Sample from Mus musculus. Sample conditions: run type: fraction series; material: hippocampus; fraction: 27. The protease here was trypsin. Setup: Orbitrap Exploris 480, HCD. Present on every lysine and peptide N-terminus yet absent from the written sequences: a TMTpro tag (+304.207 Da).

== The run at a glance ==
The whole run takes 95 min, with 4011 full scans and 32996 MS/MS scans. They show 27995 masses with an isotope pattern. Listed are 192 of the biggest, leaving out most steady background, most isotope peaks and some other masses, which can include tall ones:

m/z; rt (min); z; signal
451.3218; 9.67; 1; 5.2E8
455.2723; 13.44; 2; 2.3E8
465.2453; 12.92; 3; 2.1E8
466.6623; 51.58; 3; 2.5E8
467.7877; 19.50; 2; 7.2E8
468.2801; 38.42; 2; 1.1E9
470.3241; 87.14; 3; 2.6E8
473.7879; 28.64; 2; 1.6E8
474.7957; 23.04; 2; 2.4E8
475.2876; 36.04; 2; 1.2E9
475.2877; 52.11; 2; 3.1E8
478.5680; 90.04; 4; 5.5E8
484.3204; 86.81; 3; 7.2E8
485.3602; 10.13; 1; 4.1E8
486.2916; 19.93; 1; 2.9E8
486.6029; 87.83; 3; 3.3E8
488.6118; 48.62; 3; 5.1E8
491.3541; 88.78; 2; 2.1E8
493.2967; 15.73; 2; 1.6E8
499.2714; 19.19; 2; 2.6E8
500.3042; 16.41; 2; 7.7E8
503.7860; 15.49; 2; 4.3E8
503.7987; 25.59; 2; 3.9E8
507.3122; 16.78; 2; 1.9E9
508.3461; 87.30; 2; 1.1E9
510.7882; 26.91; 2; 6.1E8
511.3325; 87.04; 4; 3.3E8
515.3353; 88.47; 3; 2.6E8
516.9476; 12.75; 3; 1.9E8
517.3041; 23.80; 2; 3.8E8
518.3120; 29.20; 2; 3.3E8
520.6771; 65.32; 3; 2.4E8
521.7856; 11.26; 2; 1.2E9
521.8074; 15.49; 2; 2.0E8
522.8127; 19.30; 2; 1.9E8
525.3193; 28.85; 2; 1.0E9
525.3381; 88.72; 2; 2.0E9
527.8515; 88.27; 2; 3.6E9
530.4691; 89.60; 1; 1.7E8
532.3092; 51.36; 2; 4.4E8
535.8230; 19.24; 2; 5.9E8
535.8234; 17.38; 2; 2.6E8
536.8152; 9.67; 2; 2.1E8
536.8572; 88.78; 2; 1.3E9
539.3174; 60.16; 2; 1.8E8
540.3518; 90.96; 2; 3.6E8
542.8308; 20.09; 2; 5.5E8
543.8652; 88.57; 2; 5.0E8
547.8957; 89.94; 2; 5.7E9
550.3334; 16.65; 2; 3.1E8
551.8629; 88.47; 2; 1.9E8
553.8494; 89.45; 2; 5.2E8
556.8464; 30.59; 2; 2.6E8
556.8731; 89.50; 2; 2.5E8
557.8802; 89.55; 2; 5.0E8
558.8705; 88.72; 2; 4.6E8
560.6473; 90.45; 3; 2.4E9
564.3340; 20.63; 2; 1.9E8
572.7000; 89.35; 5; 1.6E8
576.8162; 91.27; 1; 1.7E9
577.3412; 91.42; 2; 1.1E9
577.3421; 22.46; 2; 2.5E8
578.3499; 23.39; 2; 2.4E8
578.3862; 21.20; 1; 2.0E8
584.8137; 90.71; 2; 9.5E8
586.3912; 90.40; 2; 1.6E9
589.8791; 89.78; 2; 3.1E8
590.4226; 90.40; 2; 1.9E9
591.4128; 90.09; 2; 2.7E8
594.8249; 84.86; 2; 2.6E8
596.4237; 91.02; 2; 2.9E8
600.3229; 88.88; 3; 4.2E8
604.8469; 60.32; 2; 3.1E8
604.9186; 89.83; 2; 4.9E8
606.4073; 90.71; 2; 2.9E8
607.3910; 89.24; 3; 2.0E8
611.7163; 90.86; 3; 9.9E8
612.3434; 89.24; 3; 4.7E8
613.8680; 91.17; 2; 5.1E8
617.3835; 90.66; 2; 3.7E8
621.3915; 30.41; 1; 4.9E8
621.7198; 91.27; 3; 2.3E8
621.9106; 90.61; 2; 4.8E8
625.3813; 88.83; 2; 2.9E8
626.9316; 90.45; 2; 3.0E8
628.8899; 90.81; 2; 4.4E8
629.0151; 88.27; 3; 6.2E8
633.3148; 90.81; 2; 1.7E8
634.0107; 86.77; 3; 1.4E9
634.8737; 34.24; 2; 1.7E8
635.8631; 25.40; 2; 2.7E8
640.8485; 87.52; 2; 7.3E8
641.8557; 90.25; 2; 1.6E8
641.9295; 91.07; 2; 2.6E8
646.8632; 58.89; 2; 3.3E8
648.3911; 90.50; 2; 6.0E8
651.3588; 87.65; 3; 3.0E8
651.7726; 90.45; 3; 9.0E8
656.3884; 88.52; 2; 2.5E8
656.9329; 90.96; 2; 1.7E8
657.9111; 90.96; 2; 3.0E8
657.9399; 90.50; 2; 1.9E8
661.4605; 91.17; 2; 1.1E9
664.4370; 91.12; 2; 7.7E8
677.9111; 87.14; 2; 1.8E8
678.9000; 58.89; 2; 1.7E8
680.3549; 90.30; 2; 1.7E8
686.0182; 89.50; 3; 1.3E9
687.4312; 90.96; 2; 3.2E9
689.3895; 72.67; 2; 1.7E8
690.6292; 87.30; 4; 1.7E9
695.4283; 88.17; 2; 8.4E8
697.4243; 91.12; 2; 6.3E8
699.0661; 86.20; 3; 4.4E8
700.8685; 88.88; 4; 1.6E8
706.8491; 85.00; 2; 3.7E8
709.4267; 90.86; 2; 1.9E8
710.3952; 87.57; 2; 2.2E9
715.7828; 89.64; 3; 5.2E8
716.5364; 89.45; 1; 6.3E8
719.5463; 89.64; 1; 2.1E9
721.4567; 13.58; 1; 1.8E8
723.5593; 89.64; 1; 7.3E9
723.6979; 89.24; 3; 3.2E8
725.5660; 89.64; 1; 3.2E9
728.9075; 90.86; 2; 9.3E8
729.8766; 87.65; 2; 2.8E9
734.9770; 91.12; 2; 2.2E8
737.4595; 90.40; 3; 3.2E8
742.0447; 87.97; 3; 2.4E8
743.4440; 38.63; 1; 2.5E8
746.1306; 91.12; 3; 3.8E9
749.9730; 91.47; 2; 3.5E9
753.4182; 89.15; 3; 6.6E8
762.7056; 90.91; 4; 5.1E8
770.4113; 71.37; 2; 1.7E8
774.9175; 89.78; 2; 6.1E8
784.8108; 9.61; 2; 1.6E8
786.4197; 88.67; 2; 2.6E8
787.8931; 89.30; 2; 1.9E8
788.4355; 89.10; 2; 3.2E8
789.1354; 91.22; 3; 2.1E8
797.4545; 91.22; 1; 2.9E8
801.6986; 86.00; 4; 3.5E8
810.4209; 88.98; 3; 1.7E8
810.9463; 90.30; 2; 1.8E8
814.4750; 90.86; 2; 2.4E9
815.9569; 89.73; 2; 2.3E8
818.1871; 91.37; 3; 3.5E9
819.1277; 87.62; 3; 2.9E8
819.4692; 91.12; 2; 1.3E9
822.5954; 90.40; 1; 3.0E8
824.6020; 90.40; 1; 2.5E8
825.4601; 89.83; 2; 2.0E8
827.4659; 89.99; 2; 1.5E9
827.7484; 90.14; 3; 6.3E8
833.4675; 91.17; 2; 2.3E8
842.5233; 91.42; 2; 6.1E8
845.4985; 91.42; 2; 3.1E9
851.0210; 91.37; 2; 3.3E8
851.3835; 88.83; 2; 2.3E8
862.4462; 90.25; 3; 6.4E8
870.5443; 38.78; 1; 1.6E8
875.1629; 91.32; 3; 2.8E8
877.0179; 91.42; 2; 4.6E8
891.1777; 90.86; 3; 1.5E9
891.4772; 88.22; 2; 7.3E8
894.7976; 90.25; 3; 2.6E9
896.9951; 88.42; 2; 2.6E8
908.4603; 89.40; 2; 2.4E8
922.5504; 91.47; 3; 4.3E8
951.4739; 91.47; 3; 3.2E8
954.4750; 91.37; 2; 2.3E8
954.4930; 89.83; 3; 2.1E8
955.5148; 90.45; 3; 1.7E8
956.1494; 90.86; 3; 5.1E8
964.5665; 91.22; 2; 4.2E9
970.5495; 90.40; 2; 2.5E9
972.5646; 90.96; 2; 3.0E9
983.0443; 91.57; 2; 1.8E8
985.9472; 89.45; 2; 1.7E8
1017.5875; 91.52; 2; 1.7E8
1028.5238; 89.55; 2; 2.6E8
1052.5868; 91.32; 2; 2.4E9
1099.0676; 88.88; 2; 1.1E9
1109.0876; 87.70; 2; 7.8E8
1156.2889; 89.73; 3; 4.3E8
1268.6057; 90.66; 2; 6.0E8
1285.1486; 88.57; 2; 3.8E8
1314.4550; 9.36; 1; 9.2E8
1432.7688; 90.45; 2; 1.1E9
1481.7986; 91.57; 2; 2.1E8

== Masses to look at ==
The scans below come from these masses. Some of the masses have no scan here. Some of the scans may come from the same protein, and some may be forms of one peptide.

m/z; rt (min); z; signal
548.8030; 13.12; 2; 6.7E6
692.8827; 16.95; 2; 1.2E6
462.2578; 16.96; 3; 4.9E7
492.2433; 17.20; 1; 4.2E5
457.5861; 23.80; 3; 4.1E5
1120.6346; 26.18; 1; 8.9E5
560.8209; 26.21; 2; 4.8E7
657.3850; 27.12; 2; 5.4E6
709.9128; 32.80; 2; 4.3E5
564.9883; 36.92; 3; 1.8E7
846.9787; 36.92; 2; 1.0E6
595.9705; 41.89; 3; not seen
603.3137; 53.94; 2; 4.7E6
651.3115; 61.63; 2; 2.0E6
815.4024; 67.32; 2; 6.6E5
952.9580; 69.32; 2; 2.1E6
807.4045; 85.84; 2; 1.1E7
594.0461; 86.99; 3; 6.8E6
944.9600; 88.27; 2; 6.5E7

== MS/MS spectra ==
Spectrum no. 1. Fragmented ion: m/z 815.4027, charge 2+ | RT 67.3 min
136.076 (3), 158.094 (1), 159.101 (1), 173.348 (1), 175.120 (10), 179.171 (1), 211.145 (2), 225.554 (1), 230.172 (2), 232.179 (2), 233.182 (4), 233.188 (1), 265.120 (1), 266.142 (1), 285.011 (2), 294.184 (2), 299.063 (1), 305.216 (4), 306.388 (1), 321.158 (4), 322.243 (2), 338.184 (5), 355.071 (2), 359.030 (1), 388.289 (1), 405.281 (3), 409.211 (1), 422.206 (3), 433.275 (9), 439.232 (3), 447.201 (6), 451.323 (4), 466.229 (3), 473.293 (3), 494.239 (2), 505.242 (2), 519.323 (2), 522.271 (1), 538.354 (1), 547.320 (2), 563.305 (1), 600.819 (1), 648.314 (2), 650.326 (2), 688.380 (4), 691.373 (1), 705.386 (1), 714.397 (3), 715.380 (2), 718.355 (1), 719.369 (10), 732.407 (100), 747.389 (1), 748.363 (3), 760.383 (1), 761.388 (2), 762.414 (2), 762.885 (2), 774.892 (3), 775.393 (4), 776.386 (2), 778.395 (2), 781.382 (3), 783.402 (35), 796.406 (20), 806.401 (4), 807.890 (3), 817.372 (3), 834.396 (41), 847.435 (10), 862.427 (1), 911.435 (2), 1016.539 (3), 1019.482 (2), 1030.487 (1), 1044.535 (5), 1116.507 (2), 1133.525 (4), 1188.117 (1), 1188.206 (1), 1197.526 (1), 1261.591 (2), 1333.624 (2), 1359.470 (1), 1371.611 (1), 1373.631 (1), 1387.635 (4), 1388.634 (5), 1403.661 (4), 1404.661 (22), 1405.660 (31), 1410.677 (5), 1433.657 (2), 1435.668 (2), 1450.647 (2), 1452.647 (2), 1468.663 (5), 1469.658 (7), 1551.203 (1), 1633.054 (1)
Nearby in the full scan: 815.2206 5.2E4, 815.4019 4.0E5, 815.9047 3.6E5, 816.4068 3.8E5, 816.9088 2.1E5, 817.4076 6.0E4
Peptide call: QNGDDPLM[+15.9949]TYR (0.99)
Fragment assignments: 136.076 = Y immonium, 158.094 = y1-NH3, 175.120 = y1, 305.216 = cleaved tag, 321.158 = y2-NH3, 338.184 = y2, 405.281 = a1, 422.206 = y3-NH3, 433.275 = b1, 439.232 = y3, 519.323 = a2, 522.271 = y4-CH4SO, 547.320 = b2, 691.373 = a4, 719.369 = b4, 732.407 = y6-CH4SO, 778.395 = y6-H2O, 783.402 = precursor-CH4SO++, 796.406 = y6, 806.401 = precursor-H2O++, 817.372 = b5-NH3, 834.396 = b5, 847.435 = y7-CH4SO, 911.435 = y7, 1016.539 = a7, 1019.482 = y9-CH4SO, 1044.535 = b7, 1133.525 = y10-CH4SO, 1197.526 = y10

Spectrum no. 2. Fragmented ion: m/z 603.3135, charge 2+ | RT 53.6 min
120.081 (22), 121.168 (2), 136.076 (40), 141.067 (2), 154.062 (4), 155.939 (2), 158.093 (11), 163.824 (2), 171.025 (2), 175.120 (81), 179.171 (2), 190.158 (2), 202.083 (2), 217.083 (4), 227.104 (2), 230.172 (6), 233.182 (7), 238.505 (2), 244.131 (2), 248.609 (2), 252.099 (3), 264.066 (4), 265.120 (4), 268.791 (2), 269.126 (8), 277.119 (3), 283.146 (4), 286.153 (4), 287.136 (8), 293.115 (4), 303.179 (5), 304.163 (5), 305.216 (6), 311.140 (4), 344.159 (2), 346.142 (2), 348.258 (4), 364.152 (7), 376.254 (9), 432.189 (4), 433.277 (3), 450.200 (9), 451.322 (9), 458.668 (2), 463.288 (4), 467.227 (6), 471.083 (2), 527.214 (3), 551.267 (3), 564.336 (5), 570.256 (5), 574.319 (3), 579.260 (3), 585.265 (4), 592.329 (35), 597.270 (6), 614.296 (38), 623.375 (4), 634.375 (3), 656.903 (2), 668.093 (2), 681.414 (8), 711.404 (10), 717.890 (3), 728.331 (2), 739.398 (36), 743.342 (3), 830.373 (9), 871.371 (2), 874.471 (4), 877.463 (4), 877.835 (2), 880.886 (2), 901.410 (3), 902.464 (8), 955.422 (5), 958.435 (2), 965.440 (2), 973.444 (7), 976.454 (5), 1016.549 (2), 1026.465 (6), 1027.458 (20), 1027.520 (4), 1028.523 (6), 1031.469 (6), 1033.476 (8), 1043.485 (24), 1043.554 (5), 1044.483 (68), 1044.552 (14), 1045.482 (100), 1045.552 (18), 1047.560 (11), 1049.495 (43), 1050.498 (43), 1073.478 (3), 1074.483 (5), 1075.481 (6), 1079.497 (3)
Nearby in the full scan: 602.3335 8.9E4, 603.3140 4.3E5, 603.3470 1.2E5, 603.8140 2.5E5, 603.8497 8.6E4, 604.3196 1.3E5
Peptide call: ASEFYER (0.99)
Fragment assignments: 120.081 = F immonium, 136.076 = Y immonium, 158.093 = y1-NH3, 175.120 = y1, 286.153 = y2-H2O, 287.136 = y2-NH3, 304.163 = y2, 305.216 = cleaved tag, 346.142 = int(SEF-H2O), 348.258 = a1, 364.152 = int(SEF), 376.254 = b1, 450.200 = y3-NH3, 463.288 = b2, 467.227 = y3, 527.214 = int(SEFY), 564.336 = a3, 574.319 = b3-H2O, 592.329 = b3, 597.270 = y4-NH3, 614.296 = y4, 711.404 = a4, 739.398 = b4, 743.342 = y5, 830.373 = y6, 874.471 = a5, 902.464 = b5

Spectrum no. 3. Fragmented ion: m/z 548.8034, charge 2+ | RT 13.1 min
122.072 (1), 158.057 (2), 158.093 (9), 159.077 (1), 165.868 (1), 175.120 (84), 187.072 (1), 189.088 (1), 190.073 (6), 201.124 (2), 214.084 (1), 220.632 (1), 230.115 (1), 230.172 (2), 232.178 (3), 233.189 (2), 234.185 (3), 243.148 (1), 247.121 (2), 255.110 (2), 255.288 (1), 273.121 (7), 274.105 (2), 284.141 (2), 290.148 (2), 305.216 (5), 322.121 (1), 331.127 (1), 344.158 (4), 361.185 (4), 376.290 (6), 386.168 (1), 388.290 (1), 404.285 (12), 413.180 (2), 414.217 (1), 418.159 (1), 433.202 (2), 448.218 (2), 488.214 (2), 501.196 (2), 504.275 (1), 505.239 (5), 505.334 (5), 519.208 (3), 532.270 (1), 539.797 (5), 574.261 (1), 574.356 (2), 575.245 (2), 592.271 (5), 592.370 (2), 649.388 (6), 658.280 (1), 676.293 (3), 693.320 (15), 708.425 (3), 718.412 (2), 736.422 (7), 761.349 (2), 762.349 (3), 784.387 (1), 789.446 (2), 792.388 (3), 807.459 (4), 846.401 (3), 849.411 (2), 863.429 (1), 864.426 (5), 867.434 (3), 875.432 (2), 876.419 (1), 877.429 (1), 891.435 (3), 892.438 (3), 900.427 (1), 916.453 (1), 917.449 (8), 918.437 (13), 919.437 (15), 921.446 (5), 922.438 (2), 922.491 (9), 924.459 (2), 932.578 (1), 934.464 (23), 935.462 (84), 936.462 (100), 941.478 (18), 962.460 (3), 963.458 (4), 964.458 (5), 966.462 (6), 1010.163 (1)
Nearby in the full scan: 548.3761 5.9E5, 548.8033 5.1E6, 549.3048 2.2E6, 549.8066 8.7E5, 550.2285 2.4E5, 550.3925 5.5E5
Peptide call: VTSGSADR (0.99)
Fragment assignments: 158.093 = y1-NH3, 175.120 = y1, 273.121 = y2-NH3, 274.105 = int(SAD), 290.148 = y2, 305.216 = cleaved tag, 331.127 = int(GSAD), 344.158 = y3-NH3, 361.185 = y3, 376.290 = a1, 404.285 = b1, 448.218 = y4, 488.214 = y5-NH3, 505.239 = y5, 505.334 = b2, 539.797 = precursor-H2O++, 574.261 = y6-H2O, 574.356 = b3-H2O, 575.245 = y6-NH3, 592.271 = y6, 592.370 = b3, 649.388 = b4, 676.293 = y7-NH3, 693.320 = y7, 708.425 = a5, 718.412 = b5-H2O, 736.422 = b5, 789.446 = b6-H2O, 807.459 = b6, 922.491 = b7

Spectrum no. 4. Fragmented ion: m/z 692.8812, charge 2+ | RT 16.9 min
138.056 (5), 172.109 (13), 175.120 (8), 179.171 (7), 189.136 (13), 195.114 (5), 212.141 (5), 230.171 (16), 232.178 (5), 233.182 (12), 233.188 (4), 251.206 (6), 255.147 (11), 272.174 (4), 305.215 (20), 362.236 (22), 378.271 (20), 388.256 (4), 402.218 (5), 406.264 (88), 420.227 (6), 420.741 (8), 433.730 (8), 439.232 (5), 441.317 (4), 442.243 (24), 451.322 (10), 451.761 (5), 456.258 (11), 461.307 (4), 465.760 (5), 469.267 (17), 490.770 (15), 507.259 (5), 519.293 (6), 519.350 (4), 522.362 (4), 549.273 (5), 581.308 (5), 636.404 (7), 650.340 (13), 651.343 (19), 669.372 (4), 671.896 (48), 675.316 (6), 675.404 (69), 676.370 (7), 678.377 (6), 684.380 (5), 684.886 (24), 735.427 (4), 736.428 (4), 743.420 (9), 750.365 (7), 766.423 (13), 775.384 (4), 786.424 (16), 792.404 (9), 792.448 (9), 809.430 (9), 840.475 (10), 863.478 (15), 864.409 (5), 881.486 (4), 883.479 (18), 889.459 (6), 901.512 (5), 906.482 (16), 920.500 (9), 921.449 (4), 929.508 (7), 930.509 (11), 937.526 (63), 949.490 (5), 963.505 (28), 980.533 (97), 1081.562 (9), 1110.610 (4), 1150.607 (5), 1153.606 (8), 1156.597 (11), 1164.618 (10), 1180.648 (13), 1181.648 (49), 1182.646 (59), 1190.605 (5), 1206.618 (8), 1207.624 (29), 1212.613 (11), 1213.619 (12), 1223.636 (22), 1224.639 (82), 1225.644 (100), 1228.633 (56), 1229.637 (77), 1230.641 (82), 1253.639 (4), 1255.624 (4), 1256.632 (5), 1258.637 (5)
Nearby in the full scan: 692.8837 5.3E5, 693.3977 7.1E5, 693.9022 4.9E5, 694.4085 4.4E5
Peptide call: TISEGHPSPR (0.90)
Fragment assignments: 175.120 = y1, 255.147 = y2-NH3, 272.174 = y2, 305.215 = cleaved tag, 378.271 = a1, 406.264 = b1, 439.232 = y4-NH3, 456.258 = y4, 519.350 = b2, 650.340 = y6, 735.427 = b4, 792.448 = b5, 901.512 = a6, 929.508 = b6

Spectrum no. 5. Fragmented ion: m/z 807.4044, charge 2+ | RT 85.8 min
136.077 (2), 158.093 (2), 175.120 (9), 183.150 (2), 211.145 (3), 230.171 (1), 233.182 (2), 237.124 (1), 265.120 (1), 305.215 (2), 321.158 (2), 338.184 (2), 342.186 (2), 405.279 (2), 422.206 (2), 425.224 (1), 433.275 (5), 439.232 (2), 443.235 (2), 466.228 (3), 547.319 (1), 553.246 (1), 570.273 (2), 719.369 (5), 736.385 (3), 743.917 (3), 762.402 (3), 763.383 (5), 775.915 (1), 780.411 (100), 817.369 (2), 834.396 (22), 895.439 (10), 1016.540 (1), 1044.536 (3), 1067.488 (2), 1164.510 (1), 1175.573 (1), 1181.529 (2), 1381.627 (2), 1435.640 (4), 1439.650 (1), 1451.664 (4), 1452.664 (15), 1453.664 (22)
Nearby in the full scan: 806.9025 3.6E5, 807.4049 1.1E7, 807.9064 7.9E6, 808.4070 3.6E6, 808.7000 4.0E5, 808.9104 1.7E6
Against scan 1, the neutral mass is about 16.00 Da lighter. Shared peaks include that scan's b1, b2, b4, b5, b7, y1, y2 and y3. Shifted by that mass: that scan's y6 to 780.411, y7 to 895.439, y10 to 1181.529.
Peptide call: QNGDDPLMTYR (0.99)
Fragment assignments: 136.077 = Y immonium, 158.093 = y1-NH3, 175.120 = y1, 183.150 = int(PL-CO), 211.145 = int(PL), 237.124 = int(TY-CO), 265.120 = int(TY), 305.215 = cleaved tag, 321.158 = y2-NH3, 338.184 = y2, 342.186 = y5++, 405.279 = a1, 422.206 = y3-NH3, 433.275 = b1, 439.232 = y3, 443.235 = int(PLMT), 547.319 = b2, 553.246 = y4-NH3, 570.273 = y4, 719.369 = b4, 762.402 = y6-H2O, 763.383 = y6-NH3, 780.411 = y6, 817.369 = b5-NH3, 834.396 = b5, 895.439 = y7, 1016.540 = a7, 1044.536 = b7, 1067.488 = y9, 1164.510 = y10-NH3, 1175.573 = b8, 1181.529 = y10

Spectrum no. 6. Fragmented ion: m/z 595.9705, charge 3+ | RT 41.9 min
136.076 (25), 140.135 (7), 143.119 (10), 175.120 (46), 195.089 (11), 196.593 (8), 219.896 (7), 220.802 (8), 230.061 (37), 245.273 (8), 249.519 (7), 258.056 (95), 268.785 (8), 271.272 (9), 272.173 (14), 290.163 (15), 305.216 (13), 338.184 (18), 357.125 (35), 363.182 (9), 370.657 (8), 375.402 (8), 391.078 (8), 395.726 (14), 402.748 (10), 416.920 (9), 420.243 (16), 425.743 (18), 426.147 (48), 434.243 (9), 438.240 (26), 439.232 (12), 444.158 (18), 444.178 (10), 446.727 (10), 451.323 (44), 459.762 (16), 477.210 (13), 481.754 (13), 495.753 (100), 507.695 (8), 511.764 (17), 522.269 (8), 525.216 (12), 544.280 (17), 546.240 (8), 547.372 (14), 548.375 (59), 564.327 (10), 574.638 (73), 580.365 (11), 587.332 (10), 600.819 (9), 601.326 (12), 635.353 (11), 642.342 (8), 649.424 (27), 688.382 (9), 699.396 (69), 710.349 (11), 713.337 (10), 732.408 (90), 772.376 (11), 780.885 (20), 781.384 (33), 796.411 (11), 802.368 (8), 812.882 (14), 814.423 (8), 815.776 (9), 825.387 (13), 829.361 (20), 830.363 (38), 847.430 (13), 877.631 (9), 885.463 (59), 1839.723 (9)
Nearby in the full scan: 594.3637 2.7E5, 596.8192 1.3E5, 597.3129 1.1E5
Against scan 1, the neutral mass is about 156.10 Da heavier. Recurring here: that scan's y1, y2, y3 and y6.
Peptide call: RQNGDDPLM[+15.9949]TYR (0.70)
Fragment assignments: 136.076 = Y immonium, 175.120 = y1, 305.216 = cleaved tag, 338.184 = y2, 438.240 = b5++, 439.232 = y3, 495.753 = b6++, 522.269 = y4-CH4SO, 544.280 = b7++, 574.638 = precursor-CH4SO+++, 600.819 = b8++, 601.326 = b8++ isotope, 635.353 = y5-CH4SO, 732.408 = y6-CH4SO, 796.411 = y6

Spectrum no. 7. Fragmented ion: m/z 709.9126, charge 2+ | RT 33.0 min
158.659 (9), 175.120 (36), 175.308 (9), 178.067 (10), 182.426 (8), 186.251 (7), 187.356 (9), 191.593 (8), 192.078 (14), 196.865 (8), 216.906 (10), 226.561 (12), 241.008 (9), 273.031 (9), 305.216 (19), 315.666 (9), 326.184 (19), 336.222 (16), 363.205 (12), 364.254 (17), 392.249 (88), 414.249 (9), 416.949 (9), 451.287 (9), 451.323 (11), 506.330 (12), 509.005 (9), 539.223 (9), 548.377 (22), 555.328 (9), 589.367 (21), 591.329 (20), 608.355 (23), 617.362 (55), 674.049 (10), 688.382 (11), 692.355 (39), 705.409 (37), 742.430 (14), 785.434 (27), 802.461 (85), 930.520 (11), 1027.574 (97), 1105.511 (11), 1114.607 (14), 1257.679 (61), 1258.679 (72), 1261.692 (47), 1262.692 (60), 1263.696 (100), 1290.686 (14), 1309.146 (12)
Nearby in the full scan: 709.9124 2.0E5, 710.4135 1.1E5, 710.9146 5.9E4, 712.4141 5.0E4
Peptide call: SPQPPPPAPAR (0.99)
Fragment assignments: 175.120 = y1, 305.216 = cleaved tag, 326.184 = y3-NH3, 363.205 = int(PPPA), 364.254 = a1, 392.249 = b1, 414.249 = y4, 589.367 = a3, 591.329 = y6-NH3, 608.355 = y6, 617.362 = b3, 688.382 = y7-NH3, 705.409 = y7, 785.434 = y8-NH3, 802.461 = y8, 930.520 = y9, 1027.574 = y10

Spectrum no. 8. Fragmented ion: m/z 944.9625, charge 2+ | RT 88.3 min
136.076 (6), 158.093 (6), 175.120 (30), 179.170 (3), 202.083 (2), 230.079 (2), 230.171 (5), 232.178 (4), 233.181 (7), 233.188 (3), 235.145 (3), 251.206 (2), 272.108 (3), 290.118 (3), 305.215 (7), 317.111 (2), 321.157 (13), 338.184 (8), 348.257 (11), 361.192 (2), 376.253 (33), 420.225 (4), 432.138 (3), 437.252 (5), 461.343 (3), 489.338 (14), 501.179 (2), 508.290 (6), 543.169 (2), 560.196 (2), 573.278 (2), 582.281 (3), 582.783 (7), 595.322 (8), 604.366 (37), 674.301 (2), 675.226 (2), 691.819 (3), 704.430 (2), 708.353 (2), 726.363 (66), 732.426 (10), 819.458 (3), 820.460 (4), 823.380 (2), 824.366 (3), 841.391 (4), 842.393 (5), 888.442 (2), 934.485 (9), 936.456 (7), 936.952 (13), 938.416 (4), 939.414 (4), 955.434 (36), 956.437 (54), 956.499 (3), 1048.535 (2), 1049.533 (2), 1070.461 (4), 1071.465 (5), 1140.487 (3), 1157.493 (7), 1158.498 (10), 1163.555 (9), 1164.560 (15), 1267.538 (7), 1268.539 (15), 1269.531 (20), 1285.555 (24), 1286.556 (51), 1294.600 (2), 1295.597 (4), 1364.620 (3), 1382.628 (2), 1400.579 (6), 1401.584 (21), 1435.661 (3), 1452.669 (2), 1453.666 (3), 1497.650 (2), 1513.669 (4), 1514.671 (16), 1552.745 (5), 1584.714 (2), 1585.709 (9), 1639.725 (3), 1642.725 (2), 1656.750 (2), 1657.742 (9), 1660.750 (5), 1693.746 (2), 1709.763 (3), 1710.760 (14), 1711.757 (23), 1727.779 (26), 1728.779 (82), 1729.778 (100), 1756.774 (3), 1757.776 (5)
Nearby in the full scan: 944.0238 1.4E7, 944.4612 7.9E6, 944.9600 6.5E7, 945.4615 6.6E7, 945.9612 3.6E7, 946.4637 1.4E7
Peptide call: ALDQSDNDMSAVYR (0.99)
Fragment assignments: 136.076 = Y immonium, 158.093 = y1-NH3, 175.120 = y1, 202.083 = int(DN-CO), 230.079 = int(DN), 272.108 = int(MSA-H2O), 290.118 = int(MSA), 305.215 = cleaved tag, 317.111 = int(SDN), 321.157 = y2-NH3, 338.184 = y2, 348.257 = a1, 376.253 = b1, 420.225 = y3-NH3, 432.138 = int(SDND), 437.252 = y3, 461.343 = a2, 489.338 = b2, 508.290 = y4, 595.322 = y5, 604.366 = b3, 704.430 = a4, 708.353 = y6-H2O, 726.363 = y6, 732.426 = b4, 819.458 = b5, 823.380 = y7-H2O, 824.366 = y7-NH3, 841.391 = y7, 934.485 = b6, 938.416 = y8-NH3, 939.414 = y8-NH3 isotope, 955.434 = y8, 1048.535 = b7, 1049.533 = b7 isotope, 1070.461 = y9, 1071.465 = y9 isotope, 1157.493 = y10, 1158.498 = y10 isotope, 1163.555 = b8, 1267.538 = y11-H2O, 1285.555 = y11, 1294.600 = b9, 1400.579 = y12, 1452.669 = b11, 1453.666 = b11 isotope, 1513.669 = y13

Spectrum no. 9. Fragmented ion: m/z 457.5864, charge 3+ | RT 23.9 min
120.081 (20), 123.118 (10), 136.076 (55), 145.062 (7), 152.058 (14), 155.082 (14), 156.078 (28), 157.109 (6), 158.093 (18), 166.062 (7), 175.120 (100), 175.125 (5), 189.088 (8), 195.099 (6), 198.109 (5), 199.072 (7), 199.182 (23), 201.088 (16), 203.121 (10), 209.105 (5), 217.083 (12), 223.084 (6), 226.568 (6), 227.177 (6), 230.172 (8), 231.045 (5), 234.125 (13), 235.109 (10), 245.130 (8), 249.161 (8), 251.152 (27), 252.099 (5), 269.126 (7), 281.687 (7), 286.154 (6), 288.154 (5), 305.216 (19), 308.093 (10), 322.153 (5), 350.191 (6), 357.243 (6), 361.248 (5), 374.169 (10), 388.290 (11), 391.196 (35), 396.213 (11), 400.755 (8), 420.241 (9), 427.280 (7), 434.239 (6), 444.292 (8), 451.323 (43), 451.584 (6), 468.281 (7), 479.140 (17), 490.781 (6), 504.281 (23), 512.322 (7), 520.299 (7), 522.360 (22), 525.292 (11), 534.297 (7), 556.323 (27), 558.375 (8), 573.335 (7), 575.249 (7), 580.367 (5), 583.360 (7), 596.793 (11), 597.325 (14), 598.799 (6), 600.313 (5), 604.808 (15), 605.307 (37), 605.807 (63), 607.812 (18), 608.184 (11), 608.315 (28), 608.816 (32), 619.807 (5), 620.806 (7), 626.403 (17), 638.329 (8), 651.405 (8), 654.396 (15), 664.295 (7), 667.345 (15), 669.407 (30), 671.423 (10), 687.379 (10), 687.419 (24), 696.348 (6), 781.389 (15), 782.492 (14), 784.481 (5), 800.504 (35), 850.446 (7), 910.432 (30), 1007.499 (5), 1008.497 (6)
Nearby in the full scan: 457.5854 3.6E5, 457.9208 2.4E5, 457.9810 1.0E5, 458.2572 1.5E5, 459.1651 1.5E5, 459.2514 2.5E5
Peptide call: RENYLSER (0.99)
Fragment assignments: 136.076 = Y immonium, 157.109 = y1-H2O, 158.093 = y1-NH3, 175.120 = y1, 286.154 = y2-H2O, 305.216 = cleaved tag, 374.169 = y3-NH3, 391.196 = y3, 434.239 = b4++, 451.584 = precursor-H2O+++, 490.781 = b5++, 504.281 = y4, 525.292 = b6-H2O++, 534.297 = b6++, 573.335 = b2-NH3, 667.345 = y5, 687.379 = b3-NH3, 781.389 = y6, 850.446 = b4-NH3, 910.432 = y7

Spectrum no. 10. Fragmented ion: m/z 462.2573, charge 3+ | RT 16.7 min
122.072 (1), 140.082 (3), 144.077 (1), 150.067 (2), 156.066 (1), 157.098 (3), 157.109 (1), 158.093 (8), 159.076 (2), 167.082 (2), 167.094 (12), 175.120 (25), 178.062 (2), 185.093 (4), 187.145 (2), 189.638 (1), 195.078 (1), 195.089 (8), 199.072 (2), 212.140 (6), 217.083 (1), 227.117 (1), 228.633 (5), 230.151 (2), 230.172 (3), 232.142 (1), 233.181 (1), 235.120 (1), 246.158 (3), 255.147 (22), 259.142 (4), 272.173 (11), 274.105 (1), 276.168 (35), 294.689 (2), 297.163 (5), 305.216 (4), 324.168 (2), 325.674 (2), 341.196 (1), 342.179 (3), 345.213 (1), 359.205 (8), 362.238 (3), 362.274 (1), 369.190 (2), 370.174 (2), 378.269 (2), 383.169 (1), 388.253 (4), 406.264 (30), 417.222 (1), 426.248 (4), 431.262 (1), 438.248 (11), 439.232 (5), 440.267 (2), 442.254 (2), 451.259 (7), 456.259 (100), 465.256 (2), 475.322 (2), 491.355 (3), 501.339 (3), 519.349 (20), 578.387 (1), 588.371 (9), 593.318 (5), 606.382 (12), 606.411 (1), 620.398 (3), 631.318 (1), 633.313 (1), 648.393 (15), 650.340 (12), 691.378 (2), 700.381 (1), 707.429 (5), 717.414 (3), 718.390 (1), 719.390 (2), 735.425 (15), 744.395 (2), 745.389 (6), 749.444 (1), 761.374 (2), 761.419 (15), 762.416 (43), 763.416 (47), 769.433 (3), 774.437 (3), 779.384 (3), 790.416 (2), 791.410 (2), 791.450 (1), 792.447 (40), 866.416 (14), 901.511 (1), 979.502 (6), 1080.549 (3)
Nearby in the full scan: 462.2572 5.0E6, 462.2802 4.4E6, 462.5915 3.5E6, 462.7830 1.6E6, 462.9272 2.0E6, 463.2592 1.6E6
Same neutral mass as scan 4, at another charge and at about the same time. Shared peaks include scan 4's b1, b2, b4, b5, y1, y2, y4 and y6.
Peptide call: TISEGHPSPR (0.99)
Fragment assignments: 157.098 = int(PS-CO), 157.109 = y1-H2O, 158.093 = y1-NH3, 167.082 = int(PS-H2O), 167.094 = int(GH-CO), 175.120 = y1, 185.093 = int(PS), 195.089 = int(GH), 199.072 = int(SE-H2O), 217.083 = int(SE), 228.633 = y4++, 235.120 = int(HP), 255.147 = y2-NH3, 272.173 = y2, 274.105 = int(SEG), 297.163 = y5++, 305.216 = cleaved tag, 325.674 = y6++, 341.196 = y3-H2O, 342.179 = y3-NH3, 359.205 = y3, 378.269 = a1, 406.264 = b1, 438.248 = y4-H2O, 439.232 = y4-NH3, 456.259 = y4, 465.256 = b6++, 491.355 = a2, 501.339 = b2-H2O, 519.349 = b2, 578.387 = a3, 588.371 = b3-H2O, 593.318 = y5, 606.382 = b3, 633.313 = y6-NH3, 650.340 = y6, 707.429 = a4, 717.414 = b4-H2O, 735.425 = b4, 761.374 = y7-H2O, 774.437 = b5-H2O, 779.384 = y7, 792.447 = b5, 866.416 = y8, 979.502 = y9

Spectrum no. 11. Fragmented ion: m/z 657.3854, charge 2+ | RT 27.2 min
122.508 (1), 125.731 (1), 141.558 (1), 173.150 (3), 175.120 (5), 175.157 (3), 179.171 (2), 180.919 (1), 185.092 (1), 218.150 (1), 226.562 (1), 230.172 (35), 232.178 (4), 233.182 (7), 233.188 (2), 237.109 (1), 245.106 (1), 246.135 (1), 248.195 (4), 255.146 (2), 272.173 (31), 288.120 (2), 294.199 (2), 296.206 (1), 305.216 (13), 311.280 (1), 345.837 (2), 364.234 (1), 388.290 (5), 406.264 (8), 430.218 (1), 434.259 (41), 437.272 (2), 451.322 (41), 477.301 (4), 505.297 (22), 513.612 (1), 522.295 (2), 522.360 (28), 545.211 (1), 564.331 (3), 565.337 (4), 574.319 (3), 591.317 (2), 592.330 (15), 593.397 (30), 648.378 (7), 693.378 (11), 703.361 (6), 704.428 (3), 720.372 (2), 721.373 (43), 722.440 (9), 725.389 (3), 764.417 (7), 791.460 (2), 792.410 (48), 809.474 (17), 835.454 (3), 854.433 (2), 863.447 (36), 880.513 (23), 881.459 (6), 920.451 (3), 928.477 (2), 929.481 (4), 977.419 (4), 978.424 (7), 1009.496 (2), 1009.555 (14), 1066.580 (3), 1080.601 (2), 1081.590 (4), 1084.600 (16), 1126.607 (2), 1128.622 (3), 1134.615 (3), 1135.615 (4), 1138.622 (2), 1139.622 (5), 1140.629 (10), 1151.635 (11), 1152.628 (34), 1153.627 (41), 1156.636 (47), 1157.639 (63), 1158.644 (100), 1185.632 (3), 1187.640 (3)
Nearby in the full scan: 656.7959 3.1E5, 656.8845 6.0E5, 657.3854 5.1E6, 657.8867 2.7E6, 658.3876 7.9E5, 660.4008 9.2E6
Peptide call: EASEAAK (0.99)
Fragment assignments: 288.120 = int(ASE), 305.216 = cleaved tag, 406.264 = a1, 434.259 = b1, 451.322 = y1, 477.301 = a2, 505.297 = b2, 522.360 = y2, 564.331 = a3, 574.319 = b3-H2O, 592.330 = b3, 593.397 = y3, 648.378 = precursor-H2O++, 693.378 = a4, 703.361 = b4-H2O, 704.428 = y4-H2O, 721.373 = b4, 722.440 = y4, 764.417 = a5, 791.460 = y5-H2O, 792.410 = b5, 809.474 = y5, 835.454 = a6, 863.447 = b6, 880.513 = y6

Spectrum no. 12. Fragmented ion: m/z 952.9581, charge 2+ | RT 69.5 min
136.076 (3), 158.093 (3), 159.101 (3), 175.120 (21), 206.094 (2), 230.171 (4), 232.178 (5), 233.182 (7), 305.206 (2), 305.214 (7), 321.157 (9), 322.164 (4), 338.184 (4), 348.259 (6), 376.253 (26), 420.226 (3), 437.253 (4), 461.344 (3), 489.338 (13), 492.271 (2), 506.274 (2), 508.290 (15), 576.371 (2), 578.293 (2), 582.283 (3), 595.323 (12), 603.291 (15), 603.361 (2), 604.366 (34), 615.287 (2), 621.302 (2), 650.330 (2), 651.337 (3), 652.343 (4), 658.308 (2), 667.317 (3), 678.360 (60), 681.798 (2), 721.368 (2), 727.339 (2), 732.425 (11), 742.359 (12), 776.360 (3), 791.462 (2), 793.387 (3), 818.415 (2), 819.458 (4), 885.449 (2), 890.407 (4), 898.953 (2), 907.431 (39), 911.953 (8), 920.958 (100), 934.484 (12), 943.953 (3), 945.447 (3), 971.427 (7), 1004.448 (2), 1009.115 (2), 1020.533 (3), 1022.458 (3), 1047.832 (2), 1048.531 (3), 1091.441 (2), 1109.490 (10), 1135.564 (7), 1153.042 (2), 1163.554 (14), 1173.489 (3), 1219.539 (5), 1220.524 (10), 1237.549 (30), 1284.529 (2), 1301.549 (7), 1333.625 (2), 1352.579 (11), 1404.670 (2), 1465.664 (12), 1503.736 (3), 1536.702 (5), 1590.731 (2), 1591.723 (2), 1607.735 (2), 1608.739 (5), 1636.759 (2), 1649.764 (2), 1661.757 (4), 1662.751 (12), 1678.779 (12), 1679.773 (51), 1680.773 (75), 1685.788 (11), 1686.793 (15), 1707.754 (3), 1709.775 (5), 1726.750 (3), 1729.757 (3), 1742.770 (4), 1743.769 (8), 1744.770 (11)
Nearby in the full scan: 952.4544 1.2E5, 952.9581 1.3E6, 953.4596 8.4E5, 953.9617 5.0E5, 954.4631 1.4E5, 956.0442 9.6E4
Compared with scan 8, this peptide measures about 15.99 Da heavier. The peaks in common include scan 8's b6, b7, b8, y1, y2, y3, y4 and y5. Moved by the same mass: scan 8's y6 to 742.359, y8 to 971.427, y10 to 1173.489, y11 to 1301.549.
Peptide call: ALDQSDNDM[+15.9949]SAVYR (0.99)
Fragment assignments: 136.076 = Y immonium, 158.093 = y1-NH3, 175.120 = y1, 305.214 = cleaved tag, 321.157 = y2-NH3, 338.184 = y2, 348.259 = a1, 376.253 = b1, 420.226 = y3-NH3, 437.253 = y3, 461.344 = a2, 489.338 = b2, 508.290 = y4, 576.371 = a3, 578.293 = y5-NH3, 595.323 = y5, 604.366 = b3, 678.360 = y6-CH4SO, 732.425 = b4, 742.359 = y6, 791.462 = a5, 793.387 = y7-CH4SO, 819.458 = b5, 907.431 = y8-CH4SO, 920.958 = precursor-CH4SO++, 934.484 = b6, 943.953 = precursor-H2O++, 971.427 = y8, 1020.533 = a7, 1022.458 = y9-CH4SO, 1048.531 = b7, 1109.490 = y10-CH4SO, 1135.564 = a8, 1163.554 = b8, 1173.489 = y10, 1237.549 = y11-CH4SO, 1284.529 = y11-NH3, 1301.549 = y11, 1333.625 = b10-CH4SO, 1352.579 = y12-CH4SO, 1404.670 = b11-CH4SO, 1465.664 = y13-CH4SO, 1503.736 = b12-CH4SO

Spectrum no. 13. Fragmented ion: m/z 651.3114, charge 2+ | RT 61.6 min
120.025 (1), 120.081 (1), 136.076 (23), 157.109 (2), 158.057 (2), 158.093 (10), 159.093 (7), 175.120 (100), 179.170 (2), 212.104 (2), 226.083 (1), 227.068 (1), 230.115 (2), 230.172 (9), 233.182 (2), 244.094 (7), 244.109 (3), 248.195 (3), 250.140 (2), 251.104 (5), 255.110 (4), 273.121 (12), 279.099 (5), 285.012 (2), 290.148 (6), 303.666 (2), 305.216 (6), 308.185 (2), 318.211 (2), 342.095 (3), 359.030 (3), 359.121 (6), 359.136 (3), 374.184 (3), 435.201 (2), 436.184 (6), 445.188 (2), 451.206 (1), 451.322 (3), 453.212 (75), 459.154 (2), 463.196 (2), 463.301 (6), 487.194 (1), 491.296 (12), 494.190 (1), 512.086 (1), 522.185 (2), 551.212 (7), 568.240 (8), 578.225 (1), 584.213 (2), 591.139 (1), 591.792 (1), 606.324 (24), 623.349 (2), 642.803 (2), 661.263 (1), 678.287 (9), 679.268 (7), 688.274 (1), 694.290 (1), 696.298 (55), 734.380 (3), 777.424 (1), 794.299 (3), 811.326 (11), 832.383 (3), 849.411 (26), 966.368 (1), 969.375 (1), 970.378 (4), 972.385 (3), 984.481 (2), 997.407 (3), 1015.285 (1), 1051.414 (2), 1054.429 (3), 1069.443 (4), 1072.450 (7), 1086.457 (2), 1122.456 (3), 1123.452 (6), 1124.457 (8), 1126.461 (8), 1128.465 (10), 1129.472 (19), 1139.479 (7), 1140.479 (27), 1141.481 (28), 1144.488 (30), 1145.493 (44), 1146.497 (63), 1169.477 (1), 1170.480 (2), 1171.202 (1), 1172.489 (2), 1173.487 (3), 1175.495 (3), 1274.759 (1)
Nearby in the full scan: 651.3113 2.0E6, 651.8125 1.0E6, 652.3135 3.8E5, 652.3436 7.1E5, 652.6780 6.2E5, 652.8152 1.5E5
Peptide call: WDQDYDR (0.99)
Fragment assignments: 136.076 = Y immonium, 157.109 = y1-H2O, 158.093 = y1-NH3, 159.093 = W immonium, 175.120 = y1, 244.094 = int(DQ), 251.104 = int(DY-CO), 273.121 = y2-NH3, 279.099 = int(DY), 290.148 = y2, 305.216 = cleaved tag, 359.121 = int(DQD), 435.201 = y3-H2O, 436.184 = y3-NH3, 453.212 = y3, 463.301 = a1, 491.296 = b1, 522.185 = int(DQDY), 551.212 = y4-NH3, 568.240 = y4, 606.324 = b2, 642.803 = precursor-NH3++, 678.287 = y5-H2O, 679.268 = y5-NH3, 696.298 = y5, 734.380 = b3, 794.299 = y6-NH3, 811.326 = y6, 832.383 = b4-NH3, 849.411 = b4

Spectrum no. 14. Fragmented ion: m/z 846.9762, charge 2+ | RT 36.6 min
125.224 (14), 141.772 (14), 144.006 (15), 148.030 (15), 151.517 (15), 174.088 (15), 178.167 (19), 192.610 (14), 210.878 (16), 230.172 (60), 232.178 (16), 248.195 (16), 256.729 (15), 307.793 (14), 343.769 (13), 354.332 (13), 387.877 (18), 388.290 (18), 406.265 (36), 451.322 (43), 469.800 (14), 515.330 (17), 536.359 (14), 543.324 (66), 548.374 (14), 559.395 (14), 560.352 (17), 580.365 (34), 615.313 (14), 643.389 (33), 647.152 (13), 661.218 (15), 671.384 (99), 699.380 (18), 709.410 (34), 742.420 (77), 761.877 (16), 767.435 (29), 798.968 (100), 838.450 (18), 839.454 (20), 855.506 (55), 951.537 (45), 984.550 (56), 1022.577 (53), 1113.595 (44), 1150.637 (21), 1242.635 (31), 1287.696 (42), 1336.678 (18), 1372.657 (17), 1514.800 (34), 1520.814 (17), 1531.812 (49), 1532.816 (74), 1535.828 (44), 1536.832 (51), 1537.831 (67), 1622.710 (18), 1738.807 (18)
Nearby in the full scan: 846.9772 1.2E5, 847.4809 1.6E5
Peptide call: THQALEEEK (0.99)
Fragment assignments: 406.265 = b1, 451.322 = y1, 515.330 = a2, 543.324 = b2, 580.365 = y2, 643.389 = a3, 671.384 = b3, 709.410 = y3, 742.420 = b4, 838.450 = y4, 855.506 = b5, 951.537 = y5, 984.550 = b6, 1022.577 = y6, 1113.595 = b7, 1150.637 = y7, 1242.635 = b8, 1287.696 = y8

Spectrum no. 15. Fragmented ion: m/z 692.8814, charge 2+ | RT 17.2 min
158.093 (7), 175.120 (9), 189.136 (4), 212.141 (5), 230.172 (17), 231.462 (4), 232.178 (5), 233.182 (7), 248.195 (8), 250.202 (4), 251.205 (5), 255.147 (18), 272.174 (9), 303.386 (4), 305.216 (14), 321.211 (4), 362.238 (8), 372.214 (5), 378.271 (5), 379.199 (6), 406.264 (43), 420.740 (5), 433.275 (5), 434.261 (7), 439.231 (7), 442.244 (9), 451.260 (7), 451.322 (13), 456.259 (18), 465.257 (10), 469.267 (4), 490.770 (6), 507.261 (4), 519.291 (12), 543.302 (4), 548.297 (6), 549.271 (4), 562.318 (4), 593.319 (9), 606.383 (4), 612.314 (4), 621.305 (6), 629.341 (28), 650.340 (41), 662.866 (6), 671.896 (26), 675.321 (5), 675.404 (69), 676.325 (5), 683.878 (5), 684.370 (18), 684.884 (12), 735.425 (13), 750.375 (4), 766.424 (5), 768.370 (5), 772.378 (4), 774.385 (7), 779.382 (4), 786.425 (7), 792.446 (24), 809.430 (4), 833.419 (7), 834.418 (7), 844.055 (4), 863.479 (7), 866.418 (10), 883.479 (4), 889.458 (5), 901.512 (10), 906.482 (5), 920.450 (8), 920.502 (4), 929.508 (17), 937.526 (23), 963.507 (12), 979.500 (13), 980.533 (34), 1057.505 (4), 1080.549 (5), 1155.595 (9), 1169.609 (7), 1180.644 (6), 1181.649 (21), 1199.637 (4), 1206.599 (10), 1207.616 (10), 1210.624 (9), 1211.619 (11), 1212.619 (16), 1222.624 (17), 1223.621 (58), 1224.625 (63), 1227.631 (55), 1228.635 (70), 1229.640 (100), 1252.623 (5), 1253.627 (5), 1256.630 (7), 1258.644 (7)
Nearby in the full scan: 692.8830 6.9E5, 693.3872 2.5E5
The same precursor as scan 4 and at about the same time. Recurring here: that scan's b1, b4, b5, b6, y1, y2, y4 and y6.
Peptide call: TISEGHPSPR (0.99)
Fragment assignments: 158.093 = y1-NH3, 175.120 = y1, 255.147 = y2-NH3, 272.174 = y2, 305.216 = cleaved tag, 378.271 = a1, 406.264 = b1, 439.231 = y4-NH3, 456.259 = y4, 465.257 = b6++, 548.297 = b8-H2O++, 593.319 = y5, 606.383 = b3, 650.340 = y6, 683.878 = precursor-H2O++, 684.370 = precursor-NH3++, 735.425 = b4, 779.382 = y7, 792.446 = b5, 866.418 = y8, 901.512 = a6, 929.508 = b6, 979.500 = y9

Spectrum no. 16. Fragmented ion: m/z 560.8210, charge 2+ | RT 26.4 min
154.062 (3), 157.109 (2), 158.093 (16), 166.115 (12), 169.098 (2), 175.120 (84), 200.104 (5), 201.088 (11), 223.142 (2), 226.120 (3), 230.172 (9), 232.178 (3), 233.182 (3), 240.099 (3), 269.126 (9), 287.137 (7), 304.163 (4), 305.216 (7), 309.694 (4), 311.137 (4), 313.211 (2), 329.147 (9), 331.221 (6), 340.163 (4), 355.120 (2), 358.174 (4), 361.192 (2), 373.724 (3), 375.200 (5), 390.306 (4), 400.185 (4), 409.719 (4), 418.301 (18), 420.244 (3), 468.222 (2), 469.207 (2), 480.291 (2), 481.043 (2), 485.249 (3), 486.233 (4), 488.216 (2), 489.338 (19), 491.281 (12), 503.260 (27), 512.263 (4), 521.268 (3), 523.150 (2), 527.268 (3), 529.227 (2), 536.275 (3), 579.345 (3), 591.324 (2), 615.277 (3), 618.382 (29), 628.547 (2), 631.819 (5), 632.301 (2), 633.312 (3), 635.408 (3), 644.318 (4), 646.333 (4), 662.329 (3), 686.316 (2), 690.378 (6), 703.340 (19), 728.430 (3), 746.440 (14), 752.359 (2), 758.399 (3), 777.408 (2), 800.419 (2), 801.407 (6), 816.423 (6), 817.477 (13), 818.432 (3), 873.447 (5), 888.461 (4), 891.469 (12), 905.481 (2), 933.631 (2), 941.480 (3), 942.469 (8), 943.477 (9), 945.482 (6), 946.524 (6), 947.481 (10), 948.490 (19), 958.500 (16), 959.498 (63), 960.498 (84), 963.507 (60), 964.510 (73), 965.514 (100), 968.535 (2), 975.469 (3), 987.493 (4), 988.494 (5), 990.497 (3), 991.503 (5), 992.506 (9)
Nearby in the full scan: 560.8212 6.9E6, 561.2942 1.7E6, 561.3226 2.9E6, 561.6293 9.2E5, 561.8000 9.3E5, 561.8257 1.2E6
Peptide call: LAEQAER (0.99)
Fragment assignments: 157.109 = y1-H2O, 158.093 = y1-NH3, 175.120 = y1, 287.137 = y2-NH3, 304.163 = y2, 305.216 = cleaved tag, 311.137 = int(AEQ-H2O), 329.147 = int(AEQ), 358.174 = y3-NH3, 375.200 = y3, 390.306 = a1, 400.185 = int(AEQA), 418.301 = b1, 485.249 = y4-H2O, 486.233 = y4-NH3, 489.338 = b2, 503.260 = y4, 615.277 = y5-NH3, 618.382 = b3, 632.301 = y5, 686.316 = y6-NH3, 703.340 = y6, 728.430 = b4-H2O, 746.440 = b4, 817.477 = b5, 946.524 = b6

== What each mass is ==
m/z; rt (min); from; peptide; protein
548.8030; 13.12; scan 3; VTSGSADR; Glyr1
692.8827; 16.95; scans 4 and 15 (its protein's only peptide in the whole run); TISEGHPSPR; Arsb (rests on one peptide)
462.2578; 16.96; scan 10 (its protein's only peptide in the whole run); TISEGHPSPR; Arsb (rests on one peptide)
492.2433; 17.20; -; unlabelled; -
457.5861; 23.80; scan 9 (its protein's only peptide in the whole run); RENYLSER; Trak1 (rests on one peptide)
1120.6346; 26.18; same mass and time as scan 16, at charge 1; LAEQAER; Ywhaz (or a close relative)
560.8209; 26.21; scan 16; LAEQAER; Ywhaz (or a close relative)
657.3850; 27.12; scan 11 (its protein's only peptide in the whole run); EASEAAK; Prune2 (rests on one peptide)
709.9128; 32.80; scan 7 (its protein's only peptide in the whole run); SPQPPPPAPAR; Vgf (rests on one peptide)
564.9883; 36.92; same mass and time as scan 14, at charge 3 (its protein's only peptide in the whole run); THQALEEEK; Gucy1a2 (rests on one peptide)
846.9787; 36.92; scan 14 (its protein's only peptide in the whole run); THQALEEEK; Gucy1a2 (rests on one peptide)
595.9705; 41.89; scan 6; RQNGDDPLM[+15.9949]TYR (uncertain); Lmna, if the peptide is right
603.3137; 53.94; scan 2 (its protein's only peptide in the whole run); ASEFYER; Gpsm1 (rests on one peptide)
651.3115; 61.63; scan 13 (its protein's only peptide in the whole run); WDQDYDR; Twf2 (rests on one peptide)
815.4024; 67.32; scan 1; QNGDDPLM[+15.9949]TYR; Lmna
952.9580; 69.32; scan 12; ALDQSDNDM[+15.9949]SAVYR; Glyr1
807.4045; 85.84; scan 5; QNGDDPLMTYR; Lmna
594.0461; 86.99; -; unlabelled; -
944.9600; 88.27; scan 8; ALDQSDNDMSAVYR; Glyr1

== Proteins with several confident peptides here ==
- Scans 3, 8 and 12: 2 peptides of Cytokine-like nuclear factor N-PAC (Glyr1, Q922P9). These scans cover residues 147-154 and 529-542 of its 546 residues.